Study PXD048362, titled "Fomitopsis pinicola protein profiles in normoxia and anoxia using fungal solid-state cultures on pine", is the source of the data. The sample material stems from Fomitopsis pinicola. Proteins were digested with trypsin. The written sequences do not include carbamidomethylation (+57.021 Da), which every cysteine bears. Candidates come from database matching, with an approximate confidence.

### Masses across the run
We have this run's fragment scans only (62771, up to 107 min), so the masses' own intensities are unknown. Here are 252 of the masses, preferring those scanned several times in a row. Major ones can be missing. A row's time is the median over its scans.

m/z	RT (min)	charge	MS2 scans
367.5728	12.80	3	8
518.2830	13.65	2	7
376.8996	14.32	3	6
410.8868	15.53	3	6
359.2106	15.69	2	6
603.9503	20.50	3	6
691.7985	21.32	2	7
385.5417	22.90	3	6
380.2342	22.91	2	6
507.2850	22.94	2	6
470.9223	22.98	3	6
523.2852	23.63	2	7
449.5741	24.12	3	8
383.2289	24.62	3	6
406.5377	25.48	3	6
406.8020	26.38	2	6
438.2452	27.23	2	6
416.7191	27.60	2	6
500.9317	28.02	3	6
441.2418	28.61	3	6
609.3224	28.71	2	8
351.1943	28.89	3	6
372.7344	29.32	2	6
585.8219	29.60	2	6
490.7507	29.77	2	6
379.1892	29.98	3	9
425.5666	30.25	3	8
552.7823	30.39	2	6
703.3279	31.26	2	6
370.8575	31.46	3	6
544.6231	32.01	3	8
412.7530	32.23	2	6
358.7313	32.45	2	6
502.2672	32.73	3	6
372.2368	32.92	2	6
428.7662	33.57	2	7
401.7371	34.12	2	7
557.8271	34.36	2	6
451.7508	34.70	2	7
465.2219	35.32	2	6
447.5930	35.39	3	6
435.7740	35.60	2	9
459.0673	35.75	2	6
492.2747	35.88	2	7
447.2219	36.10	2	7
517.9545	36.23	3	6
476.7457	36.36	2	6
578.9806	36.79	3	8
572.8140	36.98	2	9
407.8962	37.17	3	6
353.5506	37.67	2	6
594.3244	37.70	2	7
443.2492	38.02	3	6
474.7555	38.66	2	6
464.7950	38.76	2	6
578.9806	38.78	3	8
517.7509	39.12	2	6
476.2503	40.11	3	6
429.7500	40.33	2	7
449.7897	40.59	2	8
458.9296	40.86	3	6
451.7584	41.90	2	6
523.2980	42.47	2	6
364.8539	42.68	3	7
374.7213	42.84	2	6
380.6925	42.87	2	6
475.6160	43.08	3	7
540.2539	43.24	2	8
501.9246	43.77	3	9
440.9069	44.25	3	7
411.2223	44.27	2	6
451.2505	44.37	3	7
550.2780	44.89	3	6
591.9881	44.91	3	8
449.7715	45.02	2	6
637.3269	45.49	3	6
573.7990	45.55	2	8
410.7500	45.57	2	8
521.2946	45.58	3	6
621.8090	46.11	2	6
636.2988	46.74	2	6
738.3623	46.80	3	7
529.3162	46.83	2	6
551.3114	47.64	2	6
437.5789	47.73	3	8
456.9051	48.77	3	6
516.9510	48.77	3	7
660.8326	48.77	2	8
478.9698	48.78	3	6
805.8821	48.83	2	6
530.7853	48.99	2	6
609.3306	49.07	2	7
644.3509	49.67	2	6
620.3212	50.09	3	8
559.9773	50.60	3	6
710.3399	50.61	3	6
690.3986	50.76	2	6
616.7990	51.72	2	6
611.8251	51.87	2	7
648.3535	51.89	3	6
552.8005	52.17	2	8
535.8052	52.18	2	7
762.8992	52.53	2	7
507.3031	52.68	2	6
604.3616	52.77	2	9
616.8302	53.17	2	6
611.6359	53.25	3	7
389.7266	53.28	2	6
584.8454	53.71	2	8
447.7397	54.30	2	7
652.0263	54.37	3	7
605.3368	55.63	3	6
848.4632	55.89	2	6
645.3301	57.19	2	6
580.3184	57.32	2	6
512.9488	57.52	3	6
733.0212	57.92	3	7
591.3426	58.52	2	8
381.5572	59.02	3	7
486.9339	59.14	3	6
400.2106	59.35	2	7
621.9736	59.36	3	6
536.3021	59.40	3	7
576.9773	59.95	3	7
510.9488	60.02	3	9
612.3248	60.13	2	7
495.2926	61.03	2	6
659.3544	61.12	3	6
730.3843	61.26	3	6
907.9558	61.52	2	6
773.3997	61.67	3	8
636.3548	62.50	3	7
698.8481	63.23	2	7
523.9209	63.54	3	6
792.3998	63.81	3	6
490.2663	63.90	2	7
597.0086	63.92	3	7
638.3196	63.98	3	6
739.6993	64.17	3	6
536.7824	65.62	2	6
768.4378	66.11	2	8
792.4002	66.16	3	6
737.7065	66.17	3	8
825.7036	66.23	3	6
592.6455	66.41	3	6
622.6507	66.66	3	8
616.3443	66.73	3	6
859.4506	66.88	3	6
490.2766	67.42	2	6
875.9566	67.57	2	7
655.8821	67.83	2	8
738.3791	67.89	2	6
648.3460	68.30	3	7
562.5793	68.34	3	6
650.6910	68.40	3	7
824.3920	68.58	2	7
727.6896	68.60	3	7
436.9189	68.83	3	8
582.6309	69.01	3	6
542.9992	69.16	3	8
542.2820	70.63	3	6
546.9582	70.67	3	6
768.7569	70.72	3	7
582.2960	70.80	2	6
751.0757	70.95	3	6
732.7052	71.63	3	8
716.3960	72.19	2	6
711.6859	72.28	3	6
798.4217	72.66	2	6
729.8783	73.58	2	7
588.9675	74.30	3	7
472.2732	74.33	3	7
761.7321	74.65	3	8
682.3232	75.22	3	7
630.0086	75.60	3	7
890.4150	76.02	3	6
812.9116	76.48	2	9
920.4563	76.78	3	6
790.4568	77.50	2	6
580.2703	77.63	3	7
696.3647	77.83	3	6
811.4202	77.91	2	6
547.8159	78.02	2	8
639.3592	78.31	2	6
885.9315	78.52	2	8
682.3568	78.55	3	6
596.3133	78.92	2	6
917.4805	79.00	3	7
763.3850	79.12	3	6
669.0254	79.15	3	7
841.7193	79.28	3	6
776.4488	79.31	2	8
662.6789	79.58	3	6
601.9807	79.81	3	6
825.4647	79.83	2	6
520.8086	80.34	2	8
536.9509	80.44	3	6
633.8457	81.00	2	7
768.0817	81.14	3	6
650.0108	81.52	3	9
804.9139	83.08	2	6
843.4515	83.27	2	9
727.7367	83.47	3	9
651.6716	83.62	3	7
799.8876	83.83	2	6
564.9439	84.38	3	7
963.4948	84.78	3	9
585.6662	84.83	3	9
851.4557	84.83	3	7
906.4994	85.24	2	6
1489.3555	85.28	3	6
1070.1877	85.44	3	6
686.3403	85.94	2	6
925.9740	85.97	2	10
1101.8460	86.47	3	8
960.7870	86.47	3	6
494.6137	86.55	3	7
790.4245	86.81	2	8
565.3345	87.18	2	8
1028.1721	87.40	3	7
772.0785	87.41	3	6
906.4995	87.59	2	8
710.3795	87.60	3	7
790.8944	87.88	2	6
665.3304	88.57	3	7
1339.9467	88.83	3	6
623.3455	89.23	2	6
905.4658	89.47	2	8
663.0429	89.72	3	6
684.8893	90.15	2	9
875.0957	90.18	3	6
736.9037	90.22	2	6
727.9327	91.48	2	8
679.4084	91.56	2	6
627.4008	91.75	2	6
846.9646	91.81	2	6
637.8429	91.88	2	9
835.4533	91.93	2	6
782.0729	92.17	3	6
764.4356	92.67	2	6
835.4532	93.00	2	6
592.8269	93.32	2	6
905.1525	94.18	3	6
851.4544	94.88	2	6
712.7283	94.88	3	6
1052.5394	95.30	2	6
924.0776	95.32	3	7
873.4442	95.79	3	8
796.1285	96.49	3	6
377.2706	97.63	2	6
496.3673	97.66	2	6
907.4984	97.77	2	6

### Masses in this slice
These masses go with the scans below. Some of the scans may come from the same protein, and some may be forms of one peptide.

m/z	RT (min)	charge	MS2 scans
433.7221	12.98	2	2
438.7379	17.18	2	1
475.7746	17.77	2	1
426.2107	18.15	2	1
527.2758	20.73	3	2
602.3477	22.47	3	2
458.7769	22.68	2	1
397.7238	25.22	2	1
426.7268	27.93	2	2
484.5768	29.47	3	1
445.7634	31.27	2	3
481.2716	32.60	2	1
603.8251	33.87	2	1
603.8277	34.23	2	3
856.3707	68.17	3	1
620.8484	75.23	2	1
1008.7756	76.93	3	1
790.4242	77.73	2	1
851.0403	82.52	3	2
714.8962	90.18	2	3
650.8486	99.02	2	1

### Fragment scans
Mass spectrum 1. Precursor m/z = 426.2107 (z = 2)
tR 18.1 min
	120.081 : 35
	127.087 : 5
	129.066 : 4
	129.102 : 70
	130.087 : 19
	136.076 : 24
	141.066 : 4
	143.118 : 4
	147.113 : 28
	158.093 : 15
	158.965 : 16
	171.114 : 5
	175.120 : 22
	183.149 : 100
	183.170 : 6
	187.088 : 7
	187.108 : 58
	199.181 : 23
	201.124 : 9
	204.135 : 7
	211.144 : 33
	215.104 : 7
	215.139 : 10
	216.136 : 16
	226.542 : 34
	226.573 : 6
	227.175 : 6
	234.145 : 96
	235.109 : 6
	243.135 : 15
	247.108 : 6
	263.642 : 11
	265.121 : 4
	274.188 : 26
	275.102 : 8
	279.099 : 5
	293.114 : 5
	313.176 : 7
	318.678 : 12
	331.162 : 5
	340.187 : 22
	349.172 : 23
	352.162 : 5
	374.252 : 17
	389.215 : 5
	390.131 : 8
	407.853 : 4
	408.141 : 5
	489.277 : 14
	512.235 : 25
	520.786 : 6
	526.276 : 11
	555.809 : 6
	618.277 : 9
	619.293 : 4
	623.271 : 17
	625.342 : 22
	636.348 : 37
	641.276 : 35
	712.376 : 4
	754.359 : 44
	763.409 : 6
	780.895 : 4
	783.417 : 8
Fragment matches: 183.149 [a2], 234.145 [y2], 129.102 [y1-H2O], 754.359 [y6], 641.276 [y5], 211.144 [b2], 147.113 [y1], 512.235 [y4], 136.076 [imm Y], 349.172 [y3], 340.187 [b3], 130.087 [y1-NH3], 623.271 [y5-H2O], 216.136 [y2-H2O], 243.135 [internal-LE], 215.139 [internal-LE-CO], 618.277 [b5], 390.131 [internal-EYD-H2O], 275.102 [internal-EY-H2O], 331.162 [y3-H2O], 279.099 [internal-YD], 408.141 [internal-EYD], 293.114 [internal-EY]
ID: PLEYDSK
Certainty: 99%
Source protein: NADP-dependent oxidoreductase domain-containing protein (FOMPIDRAFT_1022371, S8FQ17, Fomitopsis schrenkii)

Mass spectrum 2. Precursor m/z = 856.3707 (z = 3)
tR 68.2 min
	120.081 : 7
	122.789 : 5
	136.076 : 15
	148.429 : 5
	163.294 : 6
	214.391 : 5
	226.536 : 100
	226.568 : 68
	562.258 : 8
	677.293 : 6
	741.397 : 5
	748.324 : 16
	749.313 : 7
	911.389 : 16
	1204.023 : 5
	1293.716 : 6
Fragment matches: 748.324 [y7], 911.389 [y8], 136.076 [imm Y], 562.258 [y5], 120.081 [imm F], 677.293 [y6]
ID: VAYDNGINM[+15.9949]FDTAEVYADGNSER
Certainty: 60%
Source protein: NADP-dependent oxidoreductase domain-containing protein (FOMPIDRAFT_1022371, S8FQ17, Fomitopsis schrenkii), if the peptide is right

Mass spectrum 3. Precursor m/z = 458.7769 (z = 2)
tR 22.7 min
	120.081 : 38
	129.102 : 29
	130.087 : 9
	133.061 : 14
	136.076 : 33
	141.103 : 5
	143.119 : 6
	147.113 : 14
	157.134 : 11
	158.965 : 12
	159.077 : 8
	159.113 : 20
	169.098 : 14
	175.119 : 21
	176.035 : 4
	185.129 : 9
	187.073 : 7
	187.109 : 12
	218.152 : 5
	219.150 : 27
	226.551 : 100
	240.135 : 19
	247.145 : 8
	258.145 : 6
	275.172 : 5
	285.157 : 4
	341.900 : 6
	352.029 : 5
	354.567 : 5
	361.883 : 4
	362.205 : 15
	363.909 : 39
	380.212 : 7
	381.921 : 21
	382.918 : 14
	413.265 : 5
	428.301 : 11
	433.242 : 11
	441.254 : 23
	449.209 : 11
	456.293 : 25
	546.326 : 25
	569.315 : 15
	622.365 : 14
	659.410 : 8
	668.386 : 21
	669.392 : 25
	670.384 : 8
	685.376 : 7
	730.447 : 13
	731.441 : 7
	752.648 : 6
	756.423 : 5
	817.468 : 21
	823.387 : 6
Fragment matches: 129.102 [y1-H2O], 546.326 [y5], 159.113 [a2], 240.135 [b3-H2O], 362.205 [y3], 169.098 [b2-H2O], 147.113 [y1], 730.447 [y7], 187.109 [b2], 433.242 [y4], 130.087 [y1-NH3], 659.410 [y6], 258.145 [b3], 275.172 [y2]
ID: VSAILASQK
Certainty: 99%
Source protein: Ribosomal eL28/Mak16 domain-containing protein (FOMPIDRAFT_1024274, S8E3R2, Fomitopsis schrenkii)

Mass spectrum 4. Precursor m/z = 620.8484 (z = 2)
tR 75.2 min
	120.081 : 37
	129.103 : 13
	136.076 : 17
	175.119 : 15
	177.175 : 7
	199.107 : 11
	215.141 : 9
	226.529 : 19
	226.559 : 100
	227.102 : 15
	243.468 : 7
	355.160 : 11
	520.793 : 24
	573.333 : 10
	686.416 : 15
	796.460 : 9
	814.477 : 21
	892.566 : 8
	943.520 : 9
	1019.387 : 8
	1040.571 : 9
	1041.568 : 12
Fragment matches: 520.793 [y9^2], 814.477 [y7], 686.416 [y6], 175.119 [y1], 355.160 [internal-PEQ], 573.333 [y5], 796.460 [y7-H2O], 943.520 [y8], 1040.571 [y9]
ID: LSPEQLLDVAR
Certainty: 99%
Source protein: Uncharacterized protein (DAEQUDRAFT_724887, A0A165RHK3, Daedalea quercina)

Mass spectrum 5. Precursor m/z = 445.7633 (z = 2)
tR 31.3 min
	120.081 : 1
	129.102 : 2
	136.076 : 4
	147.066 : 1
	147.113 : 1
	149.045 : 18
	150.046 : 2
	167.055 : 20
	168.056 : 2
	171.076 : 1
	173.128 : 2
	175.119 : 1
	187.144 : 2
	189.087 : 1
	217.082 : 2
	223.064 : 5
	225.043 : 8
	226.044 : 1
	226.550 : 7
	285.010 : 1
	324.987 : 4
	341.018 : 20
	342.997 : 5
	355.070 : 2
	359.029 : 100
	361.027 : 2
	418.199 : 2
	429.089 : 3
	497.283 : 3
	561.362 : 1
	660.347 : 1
Fragment matches: 129.102 [y1-H2O], 217.082 [b2], 189.087 [a2], 147.113 [y1], 561.362 [y5]
ID: TDLVITTK
Certainty: 90%
Source protein: NADP-dependent oxidoreductase domain-containing protein (FOMPIDRAFT_1022371, S8FQ17, Fomitopsis schrenkii)

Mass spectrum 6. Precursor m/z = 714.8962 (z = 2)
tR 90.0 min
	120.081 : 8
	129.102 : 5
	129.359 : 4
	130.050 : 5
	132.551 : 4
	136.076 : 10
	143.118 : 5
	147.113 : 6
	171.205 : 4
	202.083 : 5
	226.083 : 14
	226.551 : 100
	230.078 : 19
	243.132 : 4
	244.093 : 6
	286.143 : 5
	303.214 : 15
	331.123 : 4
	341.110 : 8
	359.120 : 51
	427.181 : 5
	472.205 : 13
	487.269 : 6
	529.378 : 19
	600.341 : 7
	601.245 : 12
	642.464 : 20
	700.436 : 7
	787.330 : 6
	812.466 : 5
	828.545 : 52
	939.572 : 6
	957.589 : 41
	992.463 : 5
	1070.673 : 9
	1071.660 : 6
Fragment matches: 828.545 [y6], 359.120 [b3], 957.589 [y7], 642.464 [y5], 529.378 [y4], 230.078 [internal-ND], 303.214 [y2], 226.083 [b2-H2O], 472.205 [b4], 601.245 [b5], 1070.673 [y8], 341.110 [b3-H2O], 787.330 [b6], 939.572 [y7-H2O], 147.113 [y1], 244.093 [b2], 202.083 [internal-ND-CO], 129.102 [y1-H2O], 130.050 [b1], 243.132 [internal-LE], 331.123 [a3]
ID: [+42.0106]-SNDLEWLLIRK
Certainty: 95%
Other candidates: [+42.0106]-SNDLEWLLLRK (5%)
Leucine and isoleucine cannot be told apart here.
Source protein: Ribosomal eL28/Mak16 domain-containing protein (FOMPIDRAFT_1024274, S8E3R2, Fomitopsis schrenkii)

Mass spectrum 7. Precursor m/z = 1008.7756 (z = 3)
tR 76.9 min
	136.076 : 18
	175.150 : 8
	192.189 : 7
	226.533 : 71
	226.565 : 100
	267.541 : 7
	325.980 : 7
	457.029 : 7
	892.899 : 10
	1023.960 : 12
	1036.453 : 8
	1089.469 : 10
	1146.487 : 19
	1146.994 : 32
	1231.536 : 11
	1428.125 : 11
Fragment matches: 1146.994 [y20^2 13C], 1146.487 [y20^2], 136.076 [imm Y], 1023.960 [y18^2], 1231.536 [y22^2], 1089.469 [y19^2], 892.899 [y16^2]
ID: VAYDNGINMFDTAEVYADGNSEREMGR
Certainty: 60%
Source protein: NADP-dependent oxidoreductase domain-containing protein (FOMPIDRAFT_1022371, S8FQ17, Fomitopsis schrenkii), if the peptide is right

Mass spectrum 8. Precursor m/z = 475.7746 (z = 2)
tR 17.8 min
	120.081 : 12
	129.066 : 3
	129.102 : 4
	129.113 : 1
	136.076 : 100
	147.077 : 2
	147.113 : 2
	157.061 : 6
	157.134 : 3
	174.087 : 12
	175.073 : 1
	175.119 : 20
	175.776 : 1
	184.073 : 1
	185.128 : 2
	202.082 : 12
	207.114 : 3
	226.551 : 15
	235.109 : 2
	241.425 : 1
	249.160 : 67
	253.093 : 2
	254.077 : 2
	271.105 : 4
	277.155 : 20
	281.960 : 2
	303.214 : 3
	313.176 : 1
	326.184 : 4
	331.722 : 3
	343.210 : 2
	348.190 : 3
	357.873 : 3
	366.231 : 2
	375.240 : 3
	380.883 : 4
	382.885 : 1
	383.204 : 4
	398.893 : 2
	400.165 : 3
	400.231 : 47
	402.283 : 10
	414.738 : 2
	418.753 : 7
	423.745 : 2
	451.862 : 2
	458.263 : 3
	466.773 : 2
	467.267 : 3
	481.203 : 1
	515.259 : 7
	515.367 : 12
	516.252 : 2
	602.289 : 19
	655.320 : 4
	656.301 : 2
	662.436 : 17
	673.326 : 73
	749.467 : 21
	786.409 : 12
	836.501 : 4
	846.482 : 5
Fragment matches: 749.467 [y6], 175.119 [y1], 662.436 [y5], 515.367 [y4], 202.082 [b2], 174.087 [a2], 120.081 [imm F], 402.283 [y3], 418.753 [y7^2], 836.501 [y7], 271.105 [b3-H2O], 331.722 [y5^2], 375.240 [y6^2], 303.214 [y2], 467.267 [p-NH3^2], 366.231 [y6-H2O^2], 466.773 [p-H2O^2], 129.113 [imm R], 184.073 [b2-H2O]
ID: NSSFIVKR
Certainty: 99%
Source protein: Ribosomal eL28/Mak16 domain-containing protein (FOMPIDRAFT_1024274, S8E3R2, Fomitopsis schrenkii)
Likely also present: YLASDGPAR, 2+, precursor 475.24. Ions: 277.155 [b2], 343.210 [y3], 348.190 [b3], 400.231 [y4], 515.259 [y5], 602.289 [y6], 673.326 [y7], 786.409 [y8]

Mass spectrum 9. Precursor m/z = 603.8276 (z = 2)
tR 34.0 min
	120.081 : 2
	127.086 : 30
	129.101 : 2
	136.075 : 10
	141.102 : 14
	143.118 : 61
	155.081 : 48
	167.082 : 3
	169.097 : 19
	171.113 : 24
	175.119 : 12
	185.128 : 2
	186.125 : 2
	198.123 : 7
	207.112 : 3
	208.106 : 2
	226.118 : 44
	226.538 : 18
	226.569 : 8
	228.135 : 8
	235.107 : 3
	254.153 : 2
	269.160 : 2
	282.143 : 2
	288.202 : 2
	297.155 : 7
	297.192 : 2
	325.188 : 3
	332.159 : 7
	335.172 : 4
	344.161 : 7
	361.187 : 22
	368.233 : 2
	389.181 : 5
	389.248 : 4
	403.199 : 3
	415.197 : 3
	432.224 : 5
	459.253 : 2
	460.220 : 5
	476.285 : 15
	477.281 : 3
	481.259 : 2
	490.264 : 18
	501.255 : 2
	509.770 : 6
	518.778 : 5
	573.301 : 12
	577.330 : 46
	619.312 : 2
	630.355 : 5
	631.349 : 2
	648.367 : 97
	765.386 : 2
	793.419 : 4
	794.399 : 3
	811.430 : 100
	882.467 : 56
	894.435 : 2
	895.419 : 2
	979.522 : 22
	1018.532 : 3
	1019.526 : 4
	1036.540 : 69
Fragment matches: 811.430 [y7], 648.367 [y6], 1036.540 [y10], 143.118 [a2], 882.467 [y8], 155.081 [internal-GP], 577.330 [y5], 226.118 [internal-GPA], 127.086 [internal-GP-CO], 171.113 [b2], 979.522 [y9], 169.097 [internal-PA], 490.264 [y9^2], 476.285 [y4], 141.102 [internal-PA-CO], 175.119 [y1], 136.075 [imm Y], 228.135 [b3], 332.159 [internal-PAY], 509.770 [y10-H2O^2], 389.181 [internal-GPAY], 518.778 [y10^2], 630.355 [y6-H2O], 389.248 [y3], 1019.526 [y10-NH3], 793.419 [y7-H2O], 325.188 [b4], 207.112 [internal-AY-CO], 794.399 [y7-NH3], 403.199 [internal-PAYA], 235.107 [internal-AY], 1018.532 [y10-H2O], 459.253 [y4-NH3], 288.202 [y2], 481.259 [y9-H2O^2], 297.192 [a4]
ID: AVGPAYATSTIR
Certainty: 99%
Source protein: Ribosomal eL28/Mak16 domain-containing protein (FOMPIDRAFT_1024274, S8E3R2, Fomitopsis schrenkii)

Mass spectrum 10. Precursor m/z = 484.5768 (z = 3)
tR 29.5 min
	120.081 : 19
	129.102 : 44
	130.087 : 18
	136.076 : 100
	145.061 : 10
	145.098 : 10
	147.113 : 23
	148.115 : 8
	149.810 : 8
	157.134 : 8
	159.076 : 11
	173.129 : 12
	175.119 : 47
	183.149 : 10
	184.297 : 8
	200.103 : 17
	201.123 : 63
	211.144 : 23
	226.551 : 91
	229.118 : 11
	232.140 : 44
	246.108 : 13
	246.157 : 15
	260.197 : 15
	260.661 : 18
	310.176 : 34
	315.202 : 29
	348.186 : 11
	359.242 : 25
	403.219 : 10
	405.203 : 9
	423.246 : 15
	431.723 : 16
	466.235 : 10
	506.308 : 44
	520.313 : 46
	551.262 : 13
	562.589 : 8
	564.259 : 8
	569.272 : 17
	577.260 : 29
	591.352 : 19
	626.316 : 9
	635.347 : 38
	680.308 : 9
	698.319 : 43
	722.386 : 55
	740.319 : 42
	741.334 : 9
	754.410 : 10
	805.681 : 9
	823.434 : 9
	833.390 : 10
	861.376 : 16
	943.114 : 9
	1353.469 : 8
Fragment matches: 136.076 [imm Y], 520.313 [y4], 129.102 [y1-H2O], 698.319 [b6], 310.176 [y2], 147.113 [y1], 591.352 [y5], 260.661 [y4^2], 130.087 [y1-NH3], 569.272 [b5], 861.376 [b7], 551.262 [b5-H2O], 754.410 [y6], 680.308 [b6-H2O]
ID: ERPEGEYAPLYK
Certainty: 99%
Source protein: NADP-dependent oxidoreductase domain-containing protein (FOMPIDRAFT_1022371, S8FQ17, Fomitopsis schrenkii)
Likely also present: SGTSEFLAR, 2+, precursor 484.25. Ions: 145.061 [b2], 175.119 [y1], 246.108 [b3], 246.157 [y2], 359.242 [y3], 506.308 [y4], 722.386 [y6], 823.434 [y7]

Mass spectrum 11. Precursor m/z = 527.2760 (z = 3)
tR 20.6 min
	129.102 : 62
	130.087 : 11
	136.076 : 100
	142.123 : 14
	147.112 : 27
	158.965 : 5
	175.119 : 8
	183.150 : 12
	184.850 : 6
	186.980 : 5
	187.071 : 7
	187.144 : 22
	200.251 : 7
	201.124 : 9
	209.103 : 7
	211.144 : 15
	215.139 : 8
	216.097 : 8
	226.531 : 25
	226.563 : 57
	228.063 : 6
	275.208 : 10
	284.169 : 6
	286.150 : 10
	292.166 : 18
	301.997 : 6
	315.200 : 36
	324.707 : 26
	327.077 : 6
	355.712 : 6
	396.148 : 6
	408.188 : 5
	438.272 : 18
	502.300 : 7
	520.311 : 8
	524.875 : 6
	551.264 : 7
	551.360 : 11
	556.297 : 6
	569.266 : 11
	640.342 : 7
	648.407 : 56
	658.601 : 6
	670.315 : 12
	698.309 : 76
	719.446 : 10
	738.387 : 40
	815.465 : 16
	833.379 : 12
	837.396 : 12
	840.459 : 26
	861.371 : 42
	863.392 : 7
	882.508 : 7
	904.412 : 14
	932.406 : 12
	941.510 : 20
Relative to scan 10, the neutral mass is about 128.10 Da heavier. Shared peaks include that scan's b5, b6, b7 and y1. Shifted by that mass, divided by the ion's charge: scan 10's y2 to 438.272 (y3 here), y4 to 648.407 (y5 here), y4^2 to 324.707 (y5^2 here), y5 to 719.446 (y6 here), y6 to 882.508 (y7 here).
Fragment matches: 136.076 [imm Y], 698.309 [b6], 129.102 [y1-H2O], 648.407 [y5], 861.371 [b7], 147.112 [y1], 324.707 [y5^2], 292.166 [internal-YK], 438.272 [y3], 211.144 [internal-PL], 904.412 [a8], 183.150 [internal-PL-CO], 670.315 [a6], 932.406 [b8], 833.379 [a7], 551.360 [y4], 130.087 [y1-NH3], 569.266 [b5], 286.150 [b2], 719.446 [y6], 275.208 [y2], 502.300 [internal-PLYK], 187.071 [internal-EG], 551.264 [b5-H2O], 882.508 [y7]
ID: ERPEGEYAPLYKK
Certainty: 99%
Source protein: NADP-dependent oxidoreductase domain-containing protein (FOMPIDRAFT_1022371, S8FQ17, Fomitopsis schrenkii)

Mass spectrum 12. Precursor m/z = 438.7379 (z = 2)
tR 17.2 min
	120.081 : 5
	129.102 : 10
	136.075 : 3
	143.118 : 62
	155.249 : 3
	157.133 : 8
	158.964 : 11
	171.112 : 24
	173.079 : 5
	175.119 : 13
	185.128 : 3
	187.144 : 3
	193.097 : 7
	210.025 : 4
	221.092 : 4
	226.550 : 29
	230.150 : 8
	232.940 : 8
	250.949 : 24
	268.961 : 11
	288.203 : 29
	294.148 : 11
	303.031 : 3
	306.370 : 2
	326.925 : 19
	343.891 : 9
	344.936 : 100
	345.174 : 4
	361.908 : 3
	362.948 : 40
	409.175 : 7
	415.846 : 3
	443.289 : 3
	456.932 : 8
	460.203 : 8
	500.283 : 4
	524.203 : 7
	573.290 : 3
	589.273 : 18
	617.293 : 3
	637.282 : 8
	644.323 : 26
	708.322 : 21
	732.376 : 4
Fragment matches: 288.203 [y2], 589.273 [b5], 175.119 [y1], 193.097 [a2], 221.092 [b2], 500.283 [y4], 136.075 [imm Y]
ID: GYRPDLR
Certainty: 45%
Source protein: Ribosomal eL28/Mak16 domain-containing protein (FOMPIDRAFT_1024274, S8E3R2, Fomitopsis schrenkii), if the peptide is right

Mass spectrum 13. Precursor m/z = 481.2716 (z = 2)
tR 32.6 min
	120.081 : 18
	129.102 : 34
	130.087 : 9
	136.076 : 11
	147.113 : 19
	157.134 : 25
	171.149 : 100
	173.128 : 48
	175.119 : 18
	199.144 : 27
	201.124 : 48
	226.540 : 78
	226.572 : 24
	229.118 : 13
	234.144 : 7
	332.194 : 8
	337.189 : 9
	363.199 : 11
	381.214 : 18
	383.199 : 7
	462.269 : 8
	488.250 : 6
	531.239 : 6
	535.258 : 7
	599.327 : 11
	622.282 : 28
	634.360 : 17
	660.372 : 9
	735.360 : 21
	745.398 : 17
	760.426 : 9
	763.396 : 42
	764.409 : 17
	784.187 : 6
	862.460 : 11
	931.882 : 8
Fragment matches: 171.149 [a2], 201.124 [internal-VE-CO], 763.396 [y7], 129.102 [y1-H2O], 199.144 [b2], 147.113 [y1], 120.081 [imm F], 381.214 [y3], 634.360 [y6], 745.398 [y7-H2O], 229.118 [internal-VE], 862.460 [y8], 363.199 [y3-H2O], 130.087 [y1-NH3], 462.269 [y4-H2O], 234.144 [y2]
ID: VVEGPVFSK
Certainty: 99%
Source protein: Ribosomal eL28/Mak16 domain-containing protein (FOMPIDRAFT_1024274, S8E3R2, Fomitopsis schrenkii)

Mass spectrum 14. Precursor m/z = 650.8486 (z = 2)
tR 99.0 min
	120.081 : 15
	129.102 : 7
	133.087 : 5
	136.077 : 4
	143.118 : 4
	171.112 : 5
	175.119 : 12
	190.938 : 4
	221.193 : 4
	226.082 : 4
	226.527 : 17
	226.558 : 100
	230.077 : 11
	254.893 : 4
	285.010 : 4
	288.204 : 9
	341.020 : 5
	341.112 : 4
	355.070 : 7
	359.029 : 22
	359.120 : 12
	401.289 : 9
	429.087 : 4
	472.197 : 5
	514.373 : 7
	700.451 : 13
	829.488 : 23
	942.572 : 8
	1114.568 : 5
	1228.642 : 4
Compared with scan 6, this peptide measures about 128.10 Da lighter. The peaks in common include that scan's b3 and b4. Moved by the same mass: that scan's y2 to 175.119 (y1 here), y4 to 401.289 (y3 here), y5 to 514.373 (y4 here), y6 to 700.451 (y5 here), y7 to 829.488 (y6 here).
Fragment matches: 829.488 [y6], 700.451 [y5], 359.120 [b3], 175.119 [y1], 288.204 [y2], 401.289 [y3], 942.572 [y7], 514.373 [y4], 472.197 [b4], 341.112 [b3-H2O], 226.082 [b2-H2O]
ID: [+42.0106]-SNDLEWLLIR
Certainty: 95%
Other candidates: [+42.0106]-SNDLEWLLLR (5%)
Leucine and isoleucine cannot be told apart here.
Source protein: Ribosomal eL28/Mak16 domain-containing protein (FOMPIDRAFT_1024274, S8E3R2, Fomitopsis schrenkii)

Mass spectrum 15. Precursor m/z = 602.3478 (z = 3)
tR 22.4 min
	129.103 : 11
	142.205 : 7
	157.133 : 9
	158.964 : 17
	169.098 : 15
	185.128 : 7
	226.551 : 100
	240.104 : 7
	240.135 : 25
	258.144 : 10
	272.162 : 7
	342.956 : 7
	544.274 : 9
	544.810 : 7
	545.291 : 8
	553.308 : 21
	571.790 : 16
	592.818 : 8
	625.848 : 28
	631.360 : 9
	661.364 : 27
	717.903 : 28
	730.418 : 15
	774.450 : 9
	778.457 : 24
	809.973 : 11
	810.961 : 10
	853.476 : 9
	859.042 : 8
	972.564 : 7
Fragment matches: 625.848 [y11^2], 717.903 [y13^2], 661.364 [y12^2], 240.135 [b3-H2O], 778.457 [y7], 553.308 [y5], 169.098 [b2-H2O], 809.973 [y15^2], 258.144 [b3], 853.476 [y16^2], 157.133 [internal-AI-CO], 774.450 [y14^2], 185.128 [internal-AI], 272.162 [internal-SAI]
ID: VSAILASQKEPKPSPPR
Certainty: 99%
Source protein: Ribosomal eL28/Mak16 domain-containing protein (FOMPIDRAFT_1024274, S8E3R2, Fomitopsis schrenkii)

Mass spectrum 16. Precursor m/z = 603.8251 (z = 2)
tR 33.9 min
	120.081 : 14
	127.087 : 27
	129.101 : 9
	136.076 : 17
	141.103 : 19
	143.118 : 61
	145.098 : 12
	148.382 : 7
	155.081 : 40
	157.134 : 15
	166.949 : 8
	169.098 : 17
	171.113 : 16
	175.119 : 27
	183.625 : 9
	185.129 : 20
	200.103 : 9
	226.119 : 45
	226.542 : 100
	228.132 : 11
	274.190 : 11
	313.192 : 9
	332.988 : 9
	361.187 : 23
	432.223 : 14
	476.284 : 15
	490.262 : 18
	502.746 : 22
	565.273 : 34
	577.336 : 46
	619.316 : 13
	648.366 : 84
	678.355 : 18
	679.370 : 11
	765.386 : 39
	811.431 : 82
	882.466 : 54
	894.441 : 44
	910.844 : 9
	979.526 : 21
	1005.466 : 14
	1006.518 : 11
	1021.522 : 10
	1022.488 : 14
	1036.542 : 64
The same precursor as scan 9 and at about the same time. Recurring here: that scan's y4, y5, y6, y7, y8, y9, y9^2 and y10.
Fragment matches: 648.366 [y6], 811.431 [y7], 1036.542 [y10], 143.118 [a2], 882.466 [y8], 577.336 [y5], 226.119 [internal-GPA], 155.081 [internal-GP], 175.119 [y1], 127.087 [internal-GP-CO], 979.526 [y9], 141.103 [internal-PA-CO], 490.262 [y9^2], 169.098 [internal-PA], 136.076 [imm Y], 171.113 [b2], 476.284 [y4], 228.132 [b3]
ID: AVGPAYATSTIR
Certainty: 99%
Source protein: Ribosomal eL28/Mak16 domain-containing protein (FOMPIDRAFT_1024274, S8E3R2, Fomitopsis schrenkii)

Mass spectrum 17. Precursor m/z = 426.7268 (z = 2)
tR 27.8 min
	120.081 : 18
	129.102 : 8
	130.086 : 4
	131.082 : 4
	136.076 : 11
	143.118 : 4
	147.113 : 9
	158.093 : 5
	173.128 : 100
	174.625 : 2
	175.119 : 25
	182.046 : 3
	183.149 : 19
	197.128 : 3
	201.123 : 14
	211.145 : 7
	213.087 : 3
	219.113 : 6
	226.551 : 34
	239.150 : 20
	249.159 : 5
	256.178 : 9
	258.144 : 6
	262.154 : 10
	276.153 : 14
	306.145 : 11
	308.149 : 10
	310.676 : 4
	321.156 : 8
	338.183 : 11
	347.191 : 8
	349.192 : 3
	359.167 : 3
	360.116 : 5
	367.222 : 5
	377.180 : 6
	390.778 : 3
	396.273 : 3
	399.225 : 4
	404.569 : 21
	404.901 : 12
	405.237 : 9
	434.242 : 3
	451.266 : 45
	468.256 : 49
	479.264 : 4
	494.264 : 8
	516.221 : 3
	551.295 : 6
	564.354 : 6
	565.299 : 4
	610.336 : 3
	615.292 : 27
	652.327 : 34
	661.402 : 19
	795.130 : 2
Fragment matches: 173.128 [a2], 652.327 [y6], 120.081 [imm F], 201.123 [b2], 276.153 [y2], 306.145 [internal-SAF], 147.113 [y1], 129.102 [y1-H2O], 347.191 [y3], 494.264 [y4], 258.144 [y2-H2O], 377.180 [internal-SAFA], 565.299 [y5], 130.086 [y1-NH3]
ID: SLSAFAEK
Certainty: 99%
Source protein: NADP-dependent oxidoreductase domain-containing protein (FOMPIDRAFT_1022371, S8FQ17, Fomitopsis schrenkii)
Likely also present: VRPDM[+15.9949]PIIYR, 3+, precursor 425.90. Ions: 175.119 [y1], 256.178 [b2], 338.183 [y2], 451.266 [y3], 468.256 [b4], 564.354 [y4], 615.292 [b5], 661.402 [y5]

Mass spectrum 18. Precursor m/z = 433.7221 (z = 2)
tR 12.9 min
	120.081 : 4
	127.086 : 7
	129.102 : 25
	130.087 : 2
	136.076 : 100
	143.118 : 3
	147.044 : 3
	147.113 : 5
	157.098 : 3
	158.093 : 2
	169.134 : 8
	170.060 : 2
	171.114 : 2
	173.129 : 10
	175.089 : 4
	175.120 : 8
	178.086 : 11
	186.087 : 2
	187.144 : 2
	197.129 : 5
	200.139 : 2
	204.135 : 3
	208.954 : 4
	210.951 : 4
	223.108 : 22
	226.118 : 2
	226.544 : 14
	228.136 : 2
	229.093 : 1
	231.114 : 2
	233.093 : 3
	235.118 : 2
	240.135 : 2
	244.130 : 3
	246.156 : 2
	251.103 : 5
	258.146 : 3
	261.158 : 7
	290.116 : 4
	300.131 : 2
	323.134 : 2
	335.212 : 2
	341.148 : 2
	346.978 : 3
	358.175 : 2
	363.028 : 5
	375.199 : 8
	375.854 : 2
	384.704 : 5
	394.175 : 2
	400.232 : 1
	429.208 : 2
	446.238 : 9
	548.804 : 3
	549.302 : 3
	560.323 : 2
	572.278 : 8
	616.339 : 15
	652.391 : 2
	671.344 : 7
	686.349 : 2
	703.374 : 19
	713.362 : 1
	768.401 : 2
Fragment matches: 136.076 [imm Y], 129.102 [y1-H2O], 223.108 [a2], 703.374 [y7], 616.339 [y6], 446.238 [y4], 375.199 [y3], 261.158 [y2], 147.113 [y1], 251.103 [b2], 290.116 [b3-H2O], 233.093 [b2-H2O], 258.146 [internal-SGL], 244.130 [y2-NH3], 143.118 [internal-GL-CO], 686.349 [y7-NH3], 358.175 [y3-NH3], 429.208 [y4-NH3], 158.093 [internal-AN-CO], 130.087 [y1-NH3], 171.114 [internal-GL], 300.131 [internal-ANN], 186.087 [internal-AN], 240.135 [internal-SGL-H2O], 229.093 [internal-NN]
ID: YSGLANNK
Certainty: 99%
Source protein: Ribosomal eL28/Mak16 domain-containing protein (FOMPIDRAFT_1024274, S8E3R2, Fomitopsis schrenkii)
Likely also present: VPVGDQPR, 2+, precursor 434.24. Ions: 175.120 [y1], 197.129 [b2], 400.232 [y3], 572.278 [y5], 671.344 [y6], 768.401 [y7]

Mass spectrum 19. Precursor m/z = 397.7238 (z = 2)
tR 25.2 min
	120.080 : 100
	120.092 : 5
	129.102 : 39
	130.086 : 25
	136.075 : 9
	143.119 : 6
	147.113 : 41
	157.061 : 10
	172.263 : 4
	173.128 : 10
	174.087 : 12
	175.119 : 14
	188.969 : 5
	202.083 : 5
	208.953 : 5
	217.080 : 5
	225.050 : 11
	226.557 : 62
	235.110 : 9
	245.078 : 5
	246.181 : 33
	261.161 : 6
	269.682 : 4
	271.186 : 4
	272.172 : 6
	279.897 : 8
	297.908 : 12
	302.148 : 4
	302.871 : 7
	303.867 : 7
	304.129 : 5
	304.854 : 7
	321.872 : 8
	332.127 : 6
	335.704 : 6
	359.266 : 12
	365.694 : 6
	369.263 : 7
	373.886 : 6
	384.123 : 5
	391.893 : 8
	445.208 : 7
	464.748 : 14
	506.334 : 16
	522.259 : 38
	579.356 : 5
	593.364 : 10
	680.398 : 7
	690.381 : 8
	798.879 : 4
Against scan 8, the neutral mass is about 156.10 Da lighter. Shared peaks include that scan's b2. Moved by the same mass: that scan's y2 to 147.113 (y1 here), y3 to 246.181 (y2 here), y4 to 359.266 (y3 here), y5 to 506.334 (y4 here), y6 to 593.364 (y5 here).
Fragment matches: 120.080 [imm F], 147.113 [y1], 129.102 [y1-H2O], 246.181 [y2], 130.086 [y1-NH3], 506.334 [y4], 174.087 [a2], 359.266 [y3], 593.364 [y5], 680.398 [y6], 202.083 [b2]
ID: NSSFIVK
Certainty: 99%
Source protein: Ribosomal eL28/Mak16 domain-containing protein (FOMPIDRAFT_1024274, S8E3R2, Fomitopsis schrenkii)

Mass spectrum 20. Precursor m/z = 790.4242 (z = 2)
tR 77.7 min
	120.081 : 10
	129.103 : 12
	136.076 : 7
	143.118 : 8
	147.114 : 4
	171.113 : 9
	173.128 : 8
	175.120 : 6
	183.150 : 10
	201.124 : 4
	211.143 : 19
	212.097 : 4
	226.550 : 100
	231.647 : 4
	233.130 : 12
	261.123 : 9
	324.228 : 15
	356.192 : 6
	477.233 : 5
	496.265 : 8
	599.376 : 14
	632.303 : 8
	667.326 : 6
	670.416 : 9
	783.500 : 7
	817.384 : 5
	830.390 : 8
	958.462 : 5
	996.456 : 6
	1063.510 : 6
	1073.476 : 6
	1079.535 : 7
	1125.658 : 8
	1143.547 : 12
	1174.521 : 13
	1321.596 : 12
Fragment matches: -
ID: unassigned
A peptide near this m/z would explain some peaks: AVANVNDIIAPELIK, 2+, precursor 790.46. Ions: 147.114 [y1], 171.113 [b2], 356.192 [b4], 599.376 [y5], 670.416 [y6], 783.500 [y7], 1125.658 [y10]

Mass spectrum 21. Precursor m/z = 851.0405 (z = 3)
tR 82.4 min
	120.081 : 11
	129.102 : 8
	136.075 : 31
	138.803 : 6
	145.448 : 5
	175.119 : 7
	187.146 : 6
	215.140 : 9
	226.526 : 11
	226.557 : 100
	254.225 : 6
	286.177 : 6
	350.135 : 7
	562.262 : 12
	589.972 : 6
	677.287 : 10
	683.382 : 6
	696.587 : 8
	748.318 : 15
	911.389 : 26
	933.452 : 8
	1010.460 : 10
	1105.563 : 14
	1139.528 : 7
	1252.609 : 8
Fragment matches: 136.075 [imm Y], 911.389 [y8], 748.318 [y7], 562.262 [y5], 120.081 [imm F], 677.287 [y6], 1010.460 [y9], 175.119 [y1], 350.135 [internal-AYD]
ID: VAYDNGINMFDTAEVYADGNSER
Certainty: 90%
Source protein: NADP-dependent oxidoreductase domain-containing protein (FOMPIDRAFT_1022371, S8FQ17, Fomitopsis schrenkii)

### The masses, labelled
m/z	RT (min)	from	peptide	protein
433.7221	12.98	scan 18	YSGLANNK	Ribosomal eL28/Mak16 domain-containing protein (S8E3R2)
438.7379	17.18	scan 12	GYRPDLR (only a guess)	Ribosomal eL28/Mak16 domain-containing protein (S8E3R2), if the peptide is right
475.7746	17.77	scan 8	NSSFIVKR	Ribosomal eL28/Mak16 domain-containing protein (S8E3R2)
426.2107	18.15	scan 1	PLEYDSK	NADP-dependent oxidoreductase domain-containing protein (S8FQ17)
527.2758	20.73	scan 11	ERPEGEYAPLYKK	NADP-dependent oxidoreductase domain-containing protein (S8FQ17)
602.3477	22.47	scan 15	VSAILASQKEPKPSPPR	Ribosomal eL28/Mak16 domain-containing protein (S8E3R2)
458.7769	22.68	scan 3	VSAILASQK	Ribosomal eL28/Mak16 domain-containing protein (S8E3R2)
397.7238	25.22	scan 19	NSSFIVK	Ribosomal eL28/Mak16 domain-containing protein (S8E3R2)
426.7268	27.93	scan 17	SLSAFAEK	NADP-dependent oxidoreductase domain-containing protein (S8FQ17)
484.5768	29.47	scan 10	ERPEGEYAPLYK	NADP-dependent oxidoreductase domain-containing protein (S8FQ17)
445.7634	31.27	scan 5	TDLVITTK	NADP-dependent oxidoreductase domain-containing protein (S8FQ17)
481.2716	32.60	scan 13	VVEGPVFSK	Ribosomal eL28/Mak16 domain-containing protein (S8E3R2)
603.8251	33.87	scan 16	AVGPAYATSTIR	Ribosomal eL28/Mak16 domain-containing protein (S8E3R2)
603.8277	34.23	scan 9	AVGPAYATSTIR	Ribosomal eL28/Mak16 domain-containing protein (S8E3R2)
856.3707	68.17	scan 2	VAYDNGINM[+15.9949]FDTAEVYADGNSER (uncertain)	NADP-dependent oxidoreductase domain-containing protein (S8FQ17), if the peptide is right
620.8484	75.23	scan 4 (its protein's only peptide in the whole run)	LSPEQLLDVAR	Uncharacterized protein (A0A165RHK3) (rests on one peptide)
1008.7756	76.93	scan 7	VAYDNGINMFDTAEVYADGNSEREMGR (uncertain)	NADP-dependent oxidoreductase domain-containing protein (S8FQ17), if the peptide is right
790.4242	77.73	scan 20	no label	-
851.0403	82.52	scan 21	VAYDNGINMFDTAEVYADGNSER	NADP-dependent oxidoreductase domain-containing protein (S8FQ17)
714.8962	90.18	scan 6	[+42.0106]-SNDLEWLLIRK	Ribosomal eL28/Mak16 domain-containing protein (S8E3R2)
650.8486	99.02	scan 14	[+42.0106]-SNDLEWLLIR	Ribosomal eL28/Mak16 domain-containing protein (S8E3R2)

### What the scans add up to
- Scans 1, 5, 10, 11, 17 and 21: 6 peptides of NADP-dependent oxidoreductase domain-containing protein (FOMPIDRAFT_1022371, S8FQ17, Fomitopsis schrenkii). These scans cover residues 2-8, 48-70, 84-91, 197-209 and 267-274 of its 353 residues. Scans 2 and 7 may belong here too.
- Scans 3, 6, 8, 9, 13, 14, 15, 16, 18 and 19: 9 peptides of Ribosomal eL28/Mak16 domain-containing protein (FOMPIDRAFT_1024274, S8E3R2, Fomitopsis schrenkii). These scans cover residues 2-29, 42-49, 73-84 and 116-132 of its 144 residues. Scan 12 may belong here too.